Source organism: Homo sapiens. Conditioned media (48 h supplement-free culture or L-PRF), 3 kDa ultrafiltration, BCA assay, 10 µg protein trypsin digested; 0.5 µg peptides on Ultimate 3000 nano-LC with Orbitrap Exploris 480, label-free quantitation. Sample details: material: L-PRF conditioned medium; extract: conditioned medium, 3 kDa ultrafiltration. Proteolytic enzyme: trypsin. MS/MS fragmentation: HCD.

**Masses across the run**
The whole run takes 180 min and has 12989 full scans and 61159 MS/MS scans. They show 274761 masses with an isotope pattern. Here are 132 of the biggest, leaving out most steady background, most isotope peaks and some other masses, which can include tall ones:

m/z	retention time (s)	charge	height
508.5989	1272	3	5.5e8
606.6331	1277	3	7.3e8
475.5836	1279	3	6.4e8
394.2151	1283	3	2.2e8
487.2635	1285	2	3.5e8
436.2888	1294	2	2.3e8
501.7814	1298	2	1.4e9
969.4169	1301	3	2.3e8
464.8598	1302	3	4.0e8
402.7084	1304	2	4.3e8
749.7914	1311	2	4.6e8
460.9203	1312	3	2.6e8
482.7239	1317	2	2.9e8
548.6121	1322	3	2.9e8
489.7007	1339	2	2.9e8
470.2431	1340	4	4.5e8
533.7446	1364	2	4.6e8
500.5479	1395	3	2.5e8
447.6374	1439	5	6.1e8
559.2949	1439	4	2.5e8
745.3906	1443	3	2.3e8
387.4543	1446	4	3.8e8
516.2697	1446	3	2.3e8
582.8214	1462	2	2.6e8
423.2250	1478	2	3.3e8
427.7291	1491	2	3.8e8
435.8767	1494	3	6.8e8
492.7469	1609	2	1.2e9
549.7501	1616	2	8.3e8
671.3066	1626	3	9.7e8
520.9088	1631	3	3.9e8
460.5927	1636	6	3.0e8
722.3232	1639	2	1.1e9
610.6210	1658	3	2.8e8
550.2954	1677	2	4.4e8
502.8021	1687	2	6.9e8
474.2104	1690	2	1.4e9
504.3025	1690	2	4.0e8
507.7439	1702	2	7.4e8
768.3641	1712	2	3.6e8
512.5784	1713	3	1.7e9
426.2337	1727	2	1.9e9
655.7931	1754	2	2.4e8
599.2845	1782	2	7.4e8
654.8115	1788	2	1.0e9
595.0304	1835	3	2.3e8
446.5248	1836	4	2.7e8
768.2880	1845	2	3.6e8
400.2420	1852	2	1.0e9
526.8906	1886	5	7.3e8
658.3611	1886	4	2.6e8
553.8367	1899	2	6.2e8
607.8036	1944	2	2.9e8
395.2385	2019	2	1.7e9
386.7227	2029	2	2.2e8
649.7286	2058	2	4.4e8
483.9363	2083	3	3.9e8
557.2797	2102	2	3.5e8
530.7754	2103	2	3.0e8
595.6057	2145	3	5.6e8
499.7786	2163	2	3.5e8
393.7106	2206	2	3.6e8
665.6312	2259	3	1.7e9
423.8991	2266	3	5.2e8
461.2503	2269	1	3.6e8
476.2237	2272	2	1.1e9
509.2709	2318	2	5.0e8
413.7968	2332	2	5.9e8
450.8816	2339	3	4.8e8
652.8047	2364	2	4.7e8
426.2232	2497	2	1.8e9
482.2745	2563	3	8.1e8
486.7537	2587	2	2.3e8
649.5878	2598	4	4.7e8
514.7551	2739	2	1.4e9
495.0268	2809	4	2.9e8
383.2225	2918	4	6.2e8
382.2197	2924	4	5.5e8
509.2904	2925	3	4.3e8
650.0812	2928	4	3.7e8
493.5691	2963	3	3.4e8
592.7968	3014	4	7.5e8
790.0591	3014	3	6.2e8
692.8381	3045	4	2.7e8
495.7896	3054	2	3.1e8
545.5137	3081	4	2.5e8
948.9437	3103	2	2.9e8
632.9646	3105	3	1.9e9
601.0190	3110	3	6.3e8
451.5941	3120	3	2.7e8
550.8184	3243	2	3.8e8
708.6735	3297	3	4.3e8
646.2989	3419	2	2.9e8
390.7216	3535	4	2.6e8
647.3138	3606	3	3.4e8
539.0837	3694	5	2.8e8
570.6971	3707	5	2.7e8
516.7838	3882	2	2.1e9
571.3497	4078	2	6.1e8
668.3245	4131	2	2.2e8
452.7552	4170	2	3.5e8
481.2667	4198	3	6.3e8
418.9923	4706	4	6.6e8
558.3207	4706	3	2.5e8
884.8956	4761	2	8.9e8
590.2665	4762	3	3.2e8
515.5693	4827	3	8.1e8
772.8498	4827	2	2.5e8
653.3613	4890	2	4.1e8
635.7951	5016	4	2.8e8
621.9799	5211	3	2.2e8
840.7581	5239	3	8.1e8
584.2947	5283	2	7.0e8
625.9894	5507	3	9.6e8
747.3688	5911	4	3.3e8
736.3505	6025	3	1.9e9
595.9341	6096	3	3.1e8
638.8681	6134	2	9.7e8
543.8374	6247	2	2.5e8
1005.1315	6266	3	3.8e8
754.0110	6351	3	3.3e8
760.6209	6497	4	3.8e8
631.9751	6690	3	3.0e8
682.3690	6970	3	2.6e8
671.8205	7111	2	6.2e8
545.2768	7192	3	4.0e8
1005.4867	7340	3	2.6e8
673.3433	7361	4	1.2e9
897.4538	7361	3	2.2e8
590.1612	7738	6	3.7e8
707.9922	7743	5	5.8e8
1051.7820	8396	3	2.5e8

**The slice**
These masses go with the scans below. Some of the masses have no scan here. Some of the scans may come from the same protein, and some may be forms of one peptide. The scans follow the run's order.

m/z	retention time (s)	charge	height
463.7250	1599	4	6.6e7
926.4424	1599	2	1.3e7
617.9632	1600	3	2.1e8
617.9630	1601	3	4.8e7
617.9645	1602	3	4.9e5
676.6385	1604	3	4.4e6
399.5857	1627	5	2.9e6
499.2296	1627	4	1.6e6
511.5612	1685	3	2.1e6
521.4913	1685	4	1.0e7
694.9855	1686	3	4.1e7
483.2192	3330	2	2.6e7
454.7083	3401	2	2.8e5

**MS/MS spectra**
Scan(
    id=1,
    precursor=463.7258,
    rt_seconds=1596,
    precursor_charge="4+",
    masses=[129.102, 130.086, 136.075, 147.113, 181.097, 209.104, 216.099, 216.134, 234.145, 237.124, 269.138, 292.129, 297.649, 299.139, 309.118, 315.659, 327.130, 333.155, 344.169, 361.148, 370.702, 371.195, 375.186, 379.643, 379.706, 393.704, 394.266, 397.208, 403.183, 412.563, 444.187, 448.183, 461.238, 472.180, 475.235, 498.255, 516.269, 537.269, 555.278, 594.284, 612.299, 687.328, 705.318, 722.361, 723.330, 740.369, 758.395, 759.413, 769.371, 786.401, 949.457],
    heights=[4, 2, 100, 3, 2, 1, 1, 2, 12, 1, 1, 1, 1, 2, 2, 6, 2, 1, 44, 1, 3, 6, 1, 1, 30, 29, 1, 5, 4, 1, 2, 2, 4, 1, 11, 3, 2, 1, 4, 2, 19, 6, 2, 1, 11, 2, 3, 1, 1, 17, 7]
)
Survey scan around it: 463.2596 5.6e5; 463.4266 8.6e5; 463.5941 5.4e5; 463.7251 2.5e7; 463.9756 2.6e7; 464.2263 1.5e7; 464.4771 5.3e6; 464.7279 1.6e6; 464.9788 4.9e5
First choice: HAGHLNGVYYQGGTYSK
Confidence: 0.99
Next best: none close
From: Fibrinogen gamma chain (FGG, P02679)
Matched peaks:
129.102 y1-H2O
130.086 y1-NH3
136.075 imm Y
147.113 y1
209.104 b2
216.099 int GGT
216.134 y2-H2O
234.145 y2
269.138 y5-H2O^2+
292.129 int YQ
297.649 y6-H2O^2+
315.659 b6^2+
344.169 b7^2+
375.186 a4
393.704 b8^2+
397.208 y3
403.183 b4
475.235 b9^2+
498.255 y4
516.269 b5
537.269 y5-H2O
555.278 y5
594.284 y6-H2O
612.299 y6
687.328 b7
723.330 y7-NH3
769.371 b8-NH3
786.401 b8
949.457 b9

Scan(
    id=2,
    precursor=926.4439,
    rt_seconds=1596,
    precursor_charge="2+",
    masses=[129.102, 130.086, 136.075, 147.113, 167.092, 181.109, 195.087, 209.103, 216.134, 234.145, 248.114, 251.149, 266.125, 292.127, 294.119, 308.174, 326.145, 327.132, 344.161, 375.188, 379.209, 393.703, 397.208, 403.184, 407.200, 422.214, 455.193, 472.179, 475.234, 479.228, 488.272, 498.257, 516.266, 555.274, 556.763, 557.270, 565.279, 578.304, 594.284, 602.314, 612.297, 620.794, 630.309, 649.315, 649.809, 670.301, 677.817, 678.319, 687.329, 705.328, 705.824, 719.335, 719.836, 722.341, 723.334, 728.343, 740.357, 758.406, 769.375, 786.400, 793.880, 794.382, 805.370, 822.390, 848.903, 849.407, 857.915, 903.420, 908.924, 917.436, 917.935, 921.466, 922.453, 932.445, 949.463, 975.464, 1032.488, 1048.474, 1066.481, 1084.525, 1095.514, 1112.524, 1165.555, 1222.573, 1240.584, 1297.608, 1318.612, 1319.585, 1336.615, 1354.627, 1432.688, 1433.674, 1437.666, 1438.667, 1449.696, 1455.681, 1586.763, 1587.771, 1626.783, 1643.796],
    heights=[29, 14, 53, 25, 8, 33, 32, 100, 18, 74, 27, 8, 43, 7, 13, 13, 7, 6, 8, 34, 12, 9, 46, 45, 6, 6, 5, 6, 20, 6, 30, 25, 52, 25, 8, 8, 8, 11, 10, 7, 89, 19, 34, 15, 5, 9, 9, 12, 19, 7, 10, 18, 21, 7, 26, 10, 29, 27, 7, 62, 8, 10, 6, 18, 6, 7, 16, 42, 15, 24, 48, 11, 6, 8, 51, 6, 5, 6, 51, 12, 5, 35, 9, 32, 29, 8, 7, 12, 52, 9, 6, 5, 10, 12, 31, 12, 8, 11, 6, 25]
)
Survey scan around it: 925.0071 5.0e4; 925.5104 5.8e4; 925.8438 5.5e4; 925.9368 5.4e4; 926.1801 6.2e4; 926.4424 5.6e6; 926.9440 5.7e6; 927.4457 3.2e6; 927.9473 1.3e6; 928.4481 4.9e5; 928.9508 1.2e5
The same neutral mass as scan 1, in a different charge state and at about the same time. Shared peaks include that scan's b9, b9^2+, y1, y2, y3, y4, y5 and y6.
First choice: HAGHLNGVYYQGGTYSK
Confidence: 0.99
Next best: none close
From: Fibrinogen gamma chain (FGG, P02679)
Matched peaks:
129.102 y1-H2O
130.086 y1-NH3
136.075 imm Y
147.113 y1
167.092 int GH-CO
181.109 a2
195.087 int GH
209.103 b2
216.134 y2-H2O
234.145 y2
248.114 b3-H2O
251.149 int HL
266.125 b3
292.127 int YQ
308.174 int GHL
327.132 int YY
375.188 a4
379.209 int AGHL
393.703 b8^2+
397.208 y3
403.184 b4
422.214 int GHLN
455.193 int YYQ
475.234 b9^2+
488.272 a5
498.257 y4
516.266 b5
555.274 y5
556.763 b10^2+
557.270 b10^2+ iso1
594.284 y6-H2O
602.314 a6
612.297 y6
620.794 b11^2+
630.309 b6
670.301 b7-NH3
677.817 b13^2+
678.319 b13^2+ iso1
687.329 b7
719.335 b14-H2O^2+
719.836 b14-H2O^2+ iso1
722.341 y7-H2O
723.334 y7-NH3
728.343 b14^2+
740.357 y7
758.406 a8
769.375 b8-NH3
786.400 b8
793.880 y14^2+
794.382 y14^2+ iso1
822.390 y15^2+
848.903 y16-H2O^2+
849.407 y16-H2O^2+ iso1
857.915 y16^2+
903.420 y8
917.436 precursor-H2O^2+
917.935 precursor-NH3^2+
921.466 a9
949.463 b9
1048.474 y9-H2O
1066.481 y9
1084.525 a10
1112.524 b10
1165.555 y10
1222.573 y11
1240.584 b11
1297.608 b12
1318.612 y12-H2O
1319.585 y12-NH3
1336.615 y12
1354.627 b13
1437.666 b14-H2O
1438.667 b14-H2O iso1
1449.696 y13
1455.681 b14
1586.763 y14
1587.771 y14 iso1

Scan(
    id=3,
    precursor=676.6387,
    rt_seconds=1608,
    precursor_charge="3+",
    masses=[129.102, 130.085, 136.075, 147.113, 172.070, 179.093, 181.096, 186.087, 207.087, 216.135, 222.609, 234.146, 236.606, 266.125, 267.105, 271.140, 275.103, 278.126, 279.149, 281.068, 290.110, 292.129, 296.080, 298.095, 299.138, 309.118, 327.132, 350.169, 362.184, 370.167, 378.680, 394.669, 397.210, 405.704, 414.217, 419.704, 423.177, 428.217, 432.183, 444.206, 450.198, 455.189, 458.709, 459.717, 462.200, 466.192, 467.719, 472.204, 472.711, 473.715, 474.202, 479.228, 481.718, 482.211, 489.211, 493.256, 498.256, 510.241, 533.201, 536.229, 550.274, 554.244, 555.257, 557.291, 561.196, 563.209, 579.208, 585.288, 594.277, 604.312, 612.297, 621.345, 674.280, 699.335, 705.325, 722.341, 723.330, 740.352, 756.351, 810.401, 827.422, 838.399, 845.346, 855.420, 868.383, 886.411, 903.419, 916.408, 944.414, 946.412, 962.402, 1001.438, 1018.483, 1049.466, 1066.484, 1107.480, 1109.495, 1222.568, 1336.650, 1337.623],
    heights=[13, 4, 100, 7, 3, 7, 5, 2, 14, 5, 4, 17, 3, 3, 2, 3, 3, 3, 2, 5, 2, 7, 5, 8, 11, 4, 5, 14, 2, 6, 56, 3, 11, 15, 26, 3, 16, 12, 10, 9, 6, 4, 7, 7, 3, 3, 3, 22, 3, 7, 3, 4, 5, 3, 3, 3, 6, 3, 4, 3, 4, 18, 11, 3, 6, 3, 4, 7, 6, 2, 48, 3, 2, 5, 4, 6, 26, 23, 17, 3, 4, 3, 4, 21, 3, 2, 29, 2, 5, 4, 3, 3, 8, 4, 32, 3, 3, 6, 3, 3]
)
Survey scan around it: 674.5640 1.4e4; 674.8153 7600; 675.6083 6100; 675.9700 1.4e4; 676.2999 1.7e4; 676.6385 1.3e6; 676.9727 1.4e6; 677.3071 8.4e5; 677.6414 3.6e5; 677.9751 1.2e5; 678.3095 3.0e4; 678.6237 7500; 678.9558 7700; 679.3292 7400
Against scan 1, the neutral mass is about 176.02 Da heavier. Recurring here: scan 1's y1, y2, y3, y4 and y6. Shifted by that mass, divided by the ion's charge: scan 1's b4 to 579.208 (b5 here), b7^2+ to 432.183 (b8^2+ here), b8^2+ to 481.718 (b9^2+ here).
First choice: C[Carbamidomethyl]HAGH[Oxidation]LNGVYYQGGTYSK
Confidence: 0.70
Next best: none close
From: Fibrinogen gamma chain (FGG, P02679), if the peptide is right
Matched peaks:
129.102 y1-H2O
130.085 y1-NH3
136.075 imm Y
147.113 y1
172.070 int NG
186.087 int QG
216.135 y2-H2O
234.146 y2
266.125 int HAG
271.140 int NGV
290.110 b5^2+
292.129 int YQ
298.095 b2
299.138 int YY-CO
327.132 int YY
394.669 b7-H2O^2+
397.210 y3
423.177 b8-H2O^2+
432.183 b8^2+
455.189 int YYQ
472.711 b9-H2O^2+
481.718 b9^2+
498.256 y4
554.244 b10-H2O^2+
561.196 b5-H2O
579.208 b5
612.297 y6
674.280 b6-H2O
722.341 y7-H2O
723.330 y7-NH3
740.352 y7
845.346 b8-H2O
903.419 y8
944.414 b9-H2O
1049.466 y9-NH3
1066.484 y9
1107.480 b10-H2O
1222.568 y11

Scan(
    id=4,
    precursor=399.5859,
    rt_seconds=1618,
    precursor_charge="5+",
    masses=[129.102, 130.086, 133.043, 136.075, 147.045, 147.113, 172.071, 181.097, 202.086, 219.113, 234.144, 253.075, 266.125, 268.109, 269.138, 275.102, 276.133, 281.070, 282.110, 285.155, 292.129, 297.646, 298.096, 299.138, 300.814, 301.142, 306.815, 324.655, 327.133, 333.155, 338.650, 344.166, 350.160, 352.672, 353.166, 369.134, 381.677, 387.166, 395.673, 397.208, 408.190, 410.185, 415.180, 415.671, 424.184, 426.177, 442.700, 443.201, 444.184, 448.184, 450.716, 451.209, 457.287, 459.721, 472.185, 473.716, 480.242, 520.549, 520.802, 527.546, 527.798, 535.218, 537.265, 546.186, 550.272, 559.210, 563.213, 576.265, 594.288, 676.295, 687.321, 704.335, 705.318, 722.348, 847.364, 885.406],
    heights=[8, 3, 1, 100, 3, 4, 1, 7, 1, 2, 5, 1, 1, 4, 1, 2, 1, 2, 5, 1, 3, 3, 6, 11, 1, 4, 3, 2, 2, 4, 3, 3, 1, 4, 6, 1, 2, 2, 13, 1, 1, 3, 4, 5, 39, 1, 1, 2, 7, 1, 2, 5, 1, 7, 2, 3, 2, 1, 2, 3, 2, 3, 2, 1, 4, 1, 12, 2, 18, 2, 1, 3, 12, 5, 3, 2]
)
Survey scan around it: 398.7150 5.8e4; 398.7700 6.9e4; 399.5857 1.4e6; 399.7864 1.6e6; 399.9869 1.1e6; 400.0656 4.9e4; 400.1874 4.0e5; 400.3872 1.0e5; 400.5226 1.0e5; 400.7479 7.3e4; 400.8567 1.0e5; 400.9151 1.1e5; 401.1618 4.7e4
Compared with scan 1, the neutral mass is about 142.02 Da heavier. Shared peaks include that scan's y1, y2 and y3.
First choice: C[Carbamidomethyl]HAGHLNGVYYQGGT[Dehydrated]YSK
Confidence: 0.90
Next best: none close
From: Fibrinogen gamma chain (FGG, P02679)
Matched peaks:
129.102 y1-H2O
130.086 y1-NH3
133.043 a1
136.075 imm Y
147.113 y1
172.071 int NG
234.144 y2
266.125 int HAG
269.138 y5^2+
282.110 b5^2+
285.155 int LNG
292.129 int YQ
297.646 y6^2+
298.096 b2
299.138 int YY-CO
327.133 int YY
338.650 b6^2+
352.672 y7-H2O^2+
353.166 y7-NH3^2+
369.134 b3
387.166 b7-NH3^2+
395.673 b7^2+
397.208 y3
415.180 b8-H2O^2+
415.671 b8-NH3^2+
424.184 b8^2+
443.201 y8^2+
473.716 b9^2+
480.242 y4
535.218 a5
537.265 y5
563.213 b5
594.288 y6
676.295 b6
704.335 y7-H2O
705.318 y7-NH3
722.348 y7
847.364 b8
885.406 y8

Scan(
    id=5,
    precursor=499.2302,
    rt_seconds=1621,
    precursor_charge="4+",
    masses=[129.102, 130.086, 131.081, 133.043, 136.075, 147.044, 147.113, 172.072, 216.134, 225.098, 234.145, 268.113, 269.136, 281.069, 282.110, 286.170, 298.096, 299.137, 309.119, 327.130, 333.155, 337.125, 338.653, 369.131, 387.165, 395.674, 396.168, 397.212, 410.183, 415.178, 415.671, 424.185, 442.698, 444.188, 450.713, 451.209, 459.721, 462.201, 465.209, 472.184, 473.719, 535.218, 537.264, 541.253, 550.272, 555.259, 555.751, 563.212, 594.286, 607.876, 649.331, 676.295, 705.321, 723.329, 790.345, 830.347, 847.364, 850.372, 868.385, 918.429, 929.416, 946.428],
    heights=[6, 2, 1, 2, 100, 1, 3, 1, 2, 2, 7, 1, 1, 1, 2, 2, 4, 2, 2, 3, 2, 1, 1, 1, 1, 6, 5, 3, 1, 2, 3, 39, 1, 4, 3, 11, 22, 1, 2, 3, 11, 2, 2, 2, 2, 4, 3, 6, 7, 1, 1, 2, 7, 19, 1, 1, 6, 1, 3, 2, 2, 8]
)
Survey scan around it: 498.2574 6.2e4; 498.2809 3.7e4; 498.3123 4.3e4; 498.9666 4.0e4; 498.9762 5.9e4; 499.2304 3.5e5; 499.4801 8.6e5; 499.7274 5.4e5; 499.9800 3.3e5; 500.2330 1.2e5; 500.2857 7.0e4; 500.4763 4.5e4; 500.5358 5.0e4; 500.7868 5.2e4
Same neutral mass as scan 4, in a different charge state and at about the same time. Recurring here: scan 4's b8^2+, b9^2+, y1, y2, y3, y5, y5^2+ and y6.
First choice: C[Carbamidomethyl]HAGHLNGVYYQGGT[Dehydrated]YSK
Confidence: 0.85
Next best: none close
From: Fibrinogen gamma chain (FGG, P02679)
Matched peaks:
129.102 y1-H2O
130.086 y1-NH3
133.043 a1
136.075 imm Y
147.113 y1
172.072 int NG
216.134 y2-H2O
234.145 y2
269.136 y5^2+
282.110 b5^2+
298.096 b2
338.653 b6^2+
369.131 b3
387.165 b7-NH3^2+
395.674 b7^2+
397.212 y3
415.178 b8-H2O^2+
415.671 b8-NH3^2+
424.185 b8^2+
465.209 b9-NH3^2+
473.719 b9^2+
535.218 a5
537.264 y5
555.259 b10^2+
563.212 b5
594.286 y6
676.295 b6
705.321 y7-NH3
790.345 b7
830.347 b8-NH3
847.364 b8
868.385 y8-NH3
918.429 a9
929.416 b9-NH3
946.428 b9

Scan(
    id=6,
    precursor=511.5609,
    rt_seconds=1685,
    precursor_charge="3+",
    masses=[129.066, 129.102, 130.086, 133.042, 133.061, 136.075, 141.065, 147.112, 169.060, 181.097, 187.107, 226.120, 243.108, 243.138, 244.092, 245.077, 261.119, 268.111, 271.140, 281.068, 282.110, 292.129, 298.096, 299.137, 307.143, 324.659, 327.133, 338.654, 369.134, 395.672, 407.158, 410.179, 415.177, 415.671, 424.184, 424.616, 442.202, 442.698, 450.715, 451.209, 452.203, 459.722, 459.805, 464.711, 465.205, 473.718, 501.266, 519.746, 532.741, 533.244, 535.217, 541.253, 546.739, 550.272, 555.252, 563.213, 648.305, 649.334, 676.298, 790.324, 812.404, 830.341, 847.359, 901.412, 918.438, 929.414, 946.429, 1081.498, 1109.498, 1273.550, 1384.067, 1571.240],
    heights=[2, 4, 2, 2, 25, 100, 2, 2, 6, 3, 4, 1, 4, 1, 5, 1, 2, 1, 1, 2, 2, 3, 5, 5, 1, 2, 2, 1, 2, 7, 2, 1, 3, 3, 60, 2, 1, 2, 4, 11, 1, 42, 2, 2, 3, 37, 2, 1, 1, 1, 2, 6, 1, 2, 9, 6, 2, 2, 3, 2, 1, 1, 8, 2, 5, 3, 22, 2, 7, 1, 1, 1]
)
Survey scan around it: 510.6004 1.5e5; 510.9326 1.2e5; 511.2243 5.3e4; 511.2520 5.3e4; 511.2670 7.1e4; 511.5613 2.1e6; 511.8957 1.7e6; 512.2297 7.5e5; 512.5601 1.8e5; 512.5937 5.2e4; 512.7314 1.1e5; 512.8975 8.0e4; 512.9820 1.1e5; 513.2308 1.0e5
Compared with scan 5, the neutral mass is about 461.23 Da lighter. Recurring here: scan 5's b5^2+, b6, b6^2+, b7^2+, b8, b9, b9^2+ and b10^2+. Moved by the same mass: that scan's y6 to 133.061 (y2 here).
First choice: C[Carbamidomethyl]HAGHLNGVYYQGG
Confidence: 0.99
Next best: none close
From: Fibrinogen gamma chain (FGG, P02679)
Matched peaks:
129.066 int AG
133.042 a1
133.061 y2
136.075 imm Y
243.108 y3-H2O
244.092 y3-NH3
261.119 y3
271.140 int NGV
282.110 b5^2+
292.129 int YQ
298.096 b2
299.137 int YY-CO
327.133 int YY
338.654 b6^2+
369.134 b3
395.672 b7^2+
407.158 y4-NH3
415.177 b8-H2O^2+
415.671 b8-NH3^2+
424.184 y4
464.711 b9-H2O^2+
465.205 b9-NH3^2+
473.718 b9^2+
535.217 a5
546.739 b10-NH3^2+
555.252 b10^2+
563.213 b5
648.305 a6
676.298 b6
830.341 b8-NH3
847.359 b8
918.438 a9
946.429 b9
1081.498 a10
1109.498 b10

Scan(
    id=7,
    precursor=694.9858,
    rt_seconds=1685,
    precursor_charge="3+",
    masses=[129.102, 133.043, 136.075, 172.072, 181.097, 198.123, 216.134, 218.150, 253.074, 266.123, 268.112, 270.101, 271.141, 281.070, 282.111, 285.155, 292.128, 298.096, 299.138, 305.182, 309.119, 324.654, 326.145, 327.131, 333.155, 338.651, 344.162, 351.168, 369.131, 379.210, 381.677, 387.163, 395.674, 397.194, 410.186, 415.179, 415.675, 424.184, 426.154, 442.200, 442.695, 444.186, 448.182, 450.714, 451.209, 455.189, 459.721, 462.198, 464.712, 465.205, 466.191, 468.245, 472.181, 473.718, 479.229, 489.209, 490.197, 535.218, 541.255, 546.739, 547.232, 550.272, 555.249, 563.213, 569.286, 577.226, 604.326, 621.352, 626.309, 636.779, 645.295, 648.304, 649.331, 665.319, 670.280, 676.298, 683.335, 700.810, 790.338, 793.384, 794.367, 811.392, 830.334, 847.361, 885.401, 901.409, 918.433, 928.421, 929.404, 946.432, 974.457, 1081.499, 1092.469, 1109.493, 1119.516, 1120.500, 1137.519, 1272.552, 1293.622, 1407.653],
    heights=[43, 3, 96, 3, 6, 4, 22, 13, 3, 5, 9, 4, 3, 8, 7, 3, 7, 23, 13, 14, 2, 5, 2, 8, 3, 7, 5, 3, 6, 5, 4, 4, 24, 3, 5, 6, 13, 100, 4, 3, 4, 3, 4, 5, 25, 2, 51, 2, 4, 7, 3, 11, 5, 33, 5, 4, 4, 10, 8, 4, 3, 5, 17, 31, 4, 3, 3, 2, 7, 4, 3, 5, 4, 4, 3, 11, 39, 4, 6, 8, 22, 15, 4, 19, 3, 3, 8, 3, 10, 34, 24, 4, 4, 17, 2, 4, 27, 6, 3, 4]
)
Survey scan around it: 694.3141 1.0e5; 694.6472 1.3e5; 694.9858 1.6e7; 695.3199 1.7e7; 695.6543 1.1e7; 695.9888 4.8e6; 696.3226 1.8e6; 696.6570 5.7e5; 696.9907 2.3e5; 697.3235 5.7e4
Against scan 6, this peptide measures about 550.27 Da heavier. The two peak together, so the shorter may have broken off the longer in the ion source. Shared peaks include that scan's b6, b6^2+, b7^2+, b8, b9, b9^2+, b10 and b10^2+. Shifted by that mass: scan 6's y2 to 683.335 (y7 here), y3 to 811.392 (y8 here), y4 to 974.457 (y9 here).
First choice: C[Carbamidomethyl]HAGHLNGVYYQGGTYSKA
Confidence: 0.99
Next best: none close
From: Fibrinogen gamma chain (FGG, P02679)
Matched peaks:
133.043 a1
136.075 imm Y
172.072 int NG
198.123 int SK-H2O
216.134 int SK
218.150 y2
266.123 int HAG
270.101 a2
271.141 int NGV
282.111 b5^2+
285.155 int LNG
292.128 int YQ
298.096 b2
299.138 int YY-CO
305.182 y3
327.131 int YY
338.651 b6^2+
369.131 b3
379.210 int AGHL
387.163 b7-NH3^2+
395.674 b7^2+
397.194 y8-H2O^2+
415.179 b8-H2O^2+
415.675 b8-NH3^2+
424.184 b8^2+
426.154 b4
455.189 int YYQ
464.712 b9-H2O^2+
465.205 b9-NH3^2+
468.245 y4
473.718 b9^2+
535.218 a5
546.739 b10-NH3^2+
555.249 b10^2+
563.213 b5
626.309 y6
636.779 b11^2+
648.304 a6
665.319 y7-H2O
676.298 b6
683.335 y7
700.810 b12^2+
790.338 b7
793.384 y8-H2O
794.367 y8-NH3
811.392 y8
830.334 b8-NH3
847.361 b8
918.433 a9
928.421 b9-H2O
929.404 b9-NH3
946.432 b9
974.457 y9
1081.499 a10
1092.469 b10-NH3
1109.493 b10
1119.516 y10-H2O
1120.500 y10-NH3
1137.519 y10
1272.552 b11
1407.653 y13

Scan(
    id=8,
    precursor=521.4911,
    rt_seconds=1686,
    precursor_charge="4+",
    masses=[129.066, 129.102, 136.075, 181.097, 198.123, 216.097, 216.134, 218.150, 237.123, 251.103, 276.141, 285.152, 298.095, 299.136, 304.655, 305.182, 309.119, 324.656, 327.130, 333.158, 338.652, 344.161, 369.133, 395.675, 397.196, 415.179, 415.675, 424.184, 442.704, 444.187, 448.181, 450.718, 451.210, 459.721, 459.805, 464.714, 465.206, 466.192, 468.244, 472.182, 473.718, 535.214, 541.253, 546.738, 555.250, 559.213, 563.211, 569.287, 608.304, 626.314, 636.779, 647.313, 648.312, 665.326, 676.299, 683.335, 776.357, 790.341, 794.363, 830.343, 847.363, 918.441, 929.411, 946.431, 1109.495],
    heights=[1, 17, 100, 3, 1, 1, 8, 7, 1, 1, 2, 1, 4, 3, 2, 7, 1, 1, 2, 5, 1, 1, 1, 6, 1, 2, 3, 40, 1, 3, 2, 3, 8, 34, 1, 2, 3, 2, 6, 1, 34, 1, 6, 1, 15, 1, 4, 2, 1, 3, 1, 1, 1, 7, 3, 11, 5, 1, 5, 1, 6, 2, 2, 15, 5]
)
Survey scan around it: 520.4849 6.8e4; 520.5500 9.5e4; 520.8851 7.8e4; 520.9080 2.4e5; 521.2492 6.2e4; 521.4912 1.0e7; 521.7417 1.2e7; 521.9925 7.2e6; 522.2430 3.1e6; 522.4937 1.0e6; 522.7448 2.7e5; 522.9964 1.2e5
Same neutral mass as scan 7, in a different charge state and at about the same time. The peaks in common include scan 7's b10, b10^2+, b11^2+, y2, y3, y4, y6 and y7.
First choice: C[Carbamidomethyl]HAGHLNGVYYQGGTYSKA
Confidence: 0.99
Next best: none close
From: Fibrinogen gamma chain (FGG, P02679)
Matched peaks:
129.066 int AG
136.075 imm Y
198.123 int SK-H2O
216.097 int GGT
216.134 int SK
218.150 y2
251.103 int YS
276.141 y5-H2O^2+
285.152 y5^2+
298.095 b2
304.655 y6-H2O^2+
305.182 y3
338.652 b6^2+
369.133 b3
395.675 b7^2+
397.196 y8-H2O^2+
415.179 b8-H2O^2+
415.675 b8-NH3^2+
424.184 b8^2+
464.714 b9-H2O^2+
465.206 b9-NH3^2+
468.244 y4
473.718 b9^2+
546.738 b10-NH3^2+
555.250 b10^2+
563.211 b5
569.287 y5
608.304 y6-H2O
626.314 y6
636.779 b11^2+
647.313 y12^2+
665.326 y7-H2O
676.299 b6
683.335 y7
790.341 b7
794.363 y8-NH3
830.343 b8-NH3
847.363 b8
918.441 a9
929.411 b9-NH3
946.431 b9
1109.495 b10

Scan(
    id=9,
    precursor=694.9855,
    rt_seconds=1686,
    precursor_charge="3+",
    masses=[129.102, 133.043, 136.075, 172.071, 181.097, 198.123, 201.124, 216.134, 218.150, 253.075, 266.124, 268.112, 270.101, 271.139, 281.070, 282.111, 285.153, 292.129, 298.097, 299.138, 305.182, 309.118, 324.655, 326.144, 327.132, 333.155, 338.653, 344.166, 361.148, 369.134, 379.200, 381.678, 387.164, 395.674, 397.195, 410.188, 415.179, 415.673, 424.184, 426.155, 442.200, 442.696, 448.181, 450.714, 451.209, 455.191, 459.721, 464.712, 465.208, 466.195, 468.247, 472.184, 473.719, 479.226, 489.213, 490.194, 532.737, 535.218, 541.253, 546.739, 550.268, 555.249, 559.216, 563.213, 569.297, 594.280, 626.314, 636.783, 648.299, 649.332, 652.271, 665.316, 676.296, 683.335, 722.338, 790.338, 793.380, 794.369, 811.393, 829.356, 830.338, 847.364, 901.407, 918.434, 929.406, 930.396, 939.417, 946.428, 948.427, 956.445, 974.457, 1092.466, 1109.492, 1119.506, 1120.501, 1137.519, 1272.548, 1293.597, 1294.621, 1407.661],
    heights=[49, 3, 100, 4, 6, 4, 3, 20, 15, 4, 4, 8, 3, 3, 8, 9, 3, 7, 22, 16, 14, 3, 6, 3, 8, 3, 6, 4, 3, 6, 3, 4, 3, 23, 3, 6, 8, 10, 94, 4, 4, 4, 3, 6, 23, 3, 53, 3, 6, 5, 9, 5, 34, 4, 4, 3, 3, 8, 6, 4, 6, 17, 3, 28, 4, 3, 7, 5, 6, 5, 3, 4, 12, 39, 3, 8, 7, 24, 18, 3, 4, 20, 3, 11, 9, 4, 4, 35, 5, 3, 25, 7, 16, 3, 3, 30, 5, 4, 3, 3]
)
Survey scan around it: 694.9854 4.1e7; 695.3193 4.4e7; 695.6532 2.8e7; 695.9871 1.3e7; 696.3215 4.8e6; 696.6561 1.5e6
The same neutral mass as scan 8, in a different charge state and at about the same time. The peaks in common include that scan's b11^2+, y2, y3, y4, y5, y5^2+, y6 and y7.
First choice: C[Carbamidomethyl]HAGHLNGVYYQGGTYSKA
Confidence: 0.99
Next best: none close
From: Fibrinogen gamma chain (FGG, P02679)
Matched peaks:
133.043 a1
136.075 imm Y
172.071 int NG
198.123 int SK-H2O
201.124 y2-NH3
216.134 int SK
218.150 y2
266.124 int HAG
270.101 a2
271.139 int NGV
282.111 b5^2+
285.153 y5^2+
292.129 int YQ
298.097 b2
299.138 int YY-CO
305.182 y3
327.132 int YY
338.653 b6^2+
369.134 b3
379.200 int YSK
387.164 b7-NH3^2+
395.674 b7^2+
397.195 y8-H2O^2+
415.179 b8-H2O^2+
415.673 b8-NH3^2+
424.184 b8^2+
426.155 b4
455.191 int YYQ
464.712 b9-H2O^2+
465.208 b9-NH3^2+
468.247 y4
473.719 b9^2+
535.218 a5
546.739 b10-NH3^2+
555.249 b10^2+
563.213 b5
569.297 y5
626.314 y6
636.783 b11^2+
648.299 a6
676.296 b6
683.335 y7
790.338 b7
793.380 y8-H2O
794.369 y8-NH3
811.393 y8
829.356 b8-H2O
830.338 b8-NH3
847.364 b8
918.434 a9
929.406 b9-NH3
946.428 b9
956.445 y9-H2O
974.457 y9
1092.466 b10-NH3
1109.492 b10
1119.506 y10-H2O
1120.501 y10-NH3
1137.519 y10
1272.548 b11
1407.661 y13

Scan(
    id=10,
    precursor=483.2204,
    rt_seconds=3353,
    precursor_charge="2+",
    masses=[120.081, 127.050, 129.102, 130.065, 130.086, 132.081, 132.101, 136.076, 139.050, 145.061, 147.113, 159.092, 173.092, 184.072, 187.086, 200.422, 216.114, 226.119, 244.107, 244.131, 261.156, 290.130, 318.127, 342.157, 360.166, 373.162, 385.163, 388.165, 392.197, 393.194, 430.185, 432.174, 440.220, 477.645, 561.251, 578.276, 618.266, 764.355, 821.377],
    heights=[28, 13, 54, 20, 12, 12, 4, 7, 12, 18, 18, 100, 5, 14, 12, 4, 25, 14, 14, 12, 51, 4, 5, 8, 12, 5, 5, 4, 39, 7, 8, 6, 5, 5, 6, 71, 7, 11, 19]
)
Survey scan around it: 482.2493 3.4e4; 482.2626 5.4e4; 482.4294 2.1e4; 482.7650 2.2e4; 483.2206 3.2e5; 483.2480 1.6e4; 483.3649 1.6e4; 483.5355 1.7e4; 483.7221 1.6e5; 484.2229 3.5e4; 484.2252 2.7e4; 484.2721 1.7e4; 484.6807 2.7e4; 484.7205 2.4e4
First choice: GSGWWMNK
Confidence: 0.99
Next best: none close
From: Fibrinogen gamma chain (FGG, P02679)
Matched peaks:
127.050 b2-H2O
129.102 y1-H2O
130.086 y1-NH3
145.061 b2
147.113 y1
159.092 imm W
184.072 b3-H2O
216.114 int GW-CO
244.107 int GW
244.131 y2-NH3
261.156 y2
290.130 int WM-CO
318.127 int WM
360.166 a4
388.165 b4
392.197 y3
430.185 int GWW
432.174 int WMN
561.251 y4-NH3
578.276 y4
764.355 y5
821.377 y6

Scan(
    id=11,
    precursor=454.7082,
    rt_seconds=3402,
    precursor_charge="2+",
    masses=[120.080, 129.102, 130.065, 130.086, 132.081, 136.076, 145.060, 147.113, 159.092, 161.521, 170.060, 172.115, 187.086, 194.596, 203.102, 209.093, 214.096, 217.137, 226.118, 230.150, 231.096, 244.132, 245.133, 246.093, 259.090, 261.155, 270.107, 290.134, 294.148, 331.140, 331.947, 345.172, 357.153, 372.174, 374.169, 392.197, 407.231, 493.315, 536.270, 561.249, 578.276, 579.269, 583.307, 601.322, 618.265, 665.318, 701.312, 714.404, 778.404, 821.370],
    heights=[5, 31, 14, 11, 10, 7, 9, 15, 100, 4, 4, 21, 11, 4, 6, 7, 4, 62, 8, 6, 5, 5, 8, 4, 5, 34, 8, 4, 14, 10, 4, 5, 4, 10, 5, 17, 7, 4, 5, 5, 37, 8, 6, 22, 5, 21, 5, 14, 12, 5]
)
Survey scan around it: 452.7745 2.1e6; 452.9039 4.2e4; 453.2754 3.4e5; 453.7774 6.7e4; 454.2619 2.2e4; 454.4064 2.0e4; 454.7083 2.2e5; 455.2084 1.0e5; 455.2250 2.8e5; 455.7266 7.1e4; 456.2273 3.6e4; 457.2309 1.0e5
Compared with scan 10, this peptide measures about 57.02 Da lighter. Recurring here: that scan's y1, y2, y3, y4 and y6. Moved by the same mass: that scan's b4 to 331.140 (b3 here).
First choice: SGWWMNK
Confidence: 0.99
Next best: none close
From: Fibrinogen gamma chain (FGG, P02679)
Matched peaks:
129.102 y1-H2O
130.086 y1-NH3
145.060 b2
147.113 y1
159.092 imm W
244.132 y2-NH3
261.155 y2
331.140 b3
374.169 y5-NH3^2+
392.197 y3
561.249 y4-NH3
578.276 y4
821.370 y6

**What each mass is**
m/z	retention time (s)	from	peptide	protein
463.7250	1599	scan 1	HAGHLNGVYYQGGTYSK	FGG
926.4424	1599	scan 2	HAGHLNGVYYQGGTYSK	FGG
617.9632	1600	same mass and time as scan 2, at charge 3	HAGHLNGVYYQGGTYSK	FGG
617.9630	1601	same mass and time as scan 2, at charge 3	HAGHLNGVYYQGGTYSK	FGG
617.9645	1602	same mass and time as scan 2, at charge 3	HAGHLNGVYYQGGTYSK	FGG
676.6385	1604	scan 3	C[Carbamidomethyl]HAGH[Oxidation]LNGVYYQGGTYSK (uncertain)	FGG, if the peptide is right
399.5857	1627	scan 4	C[Carbamidomethyl]HAGHLNGVYYQGGT[Dehydrated]YSK	FGG
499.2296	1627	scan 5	C[Carbamidomethyl]HAGHLNGVYYQGGT[Dehydrated]YSK	FGG
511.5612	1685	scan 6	C[Carbamidomethyl]HAGHLNGVYYQGG	FGG
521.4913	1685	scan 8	C[Carbamidomethyl]HAGHLNGVYYQGGTYSKA	FGG
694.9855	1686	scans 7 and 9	C[Carbamidomethyl]HAGHLNGVYYQGGTYSKA	FGG
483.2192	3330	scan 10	GSGWWMNK	FGG
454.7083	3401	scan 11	SGWWMNK	FGG

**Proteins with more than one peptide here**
- Scans 1, 2, 4, 5, 6, 7, 8, 9, 10 and 11: 6 peptides of Fibrinogen gamma chain (FGG, P02679). These scans cover residues 357-383 of its 453 residues. Scan 3 may belong here too.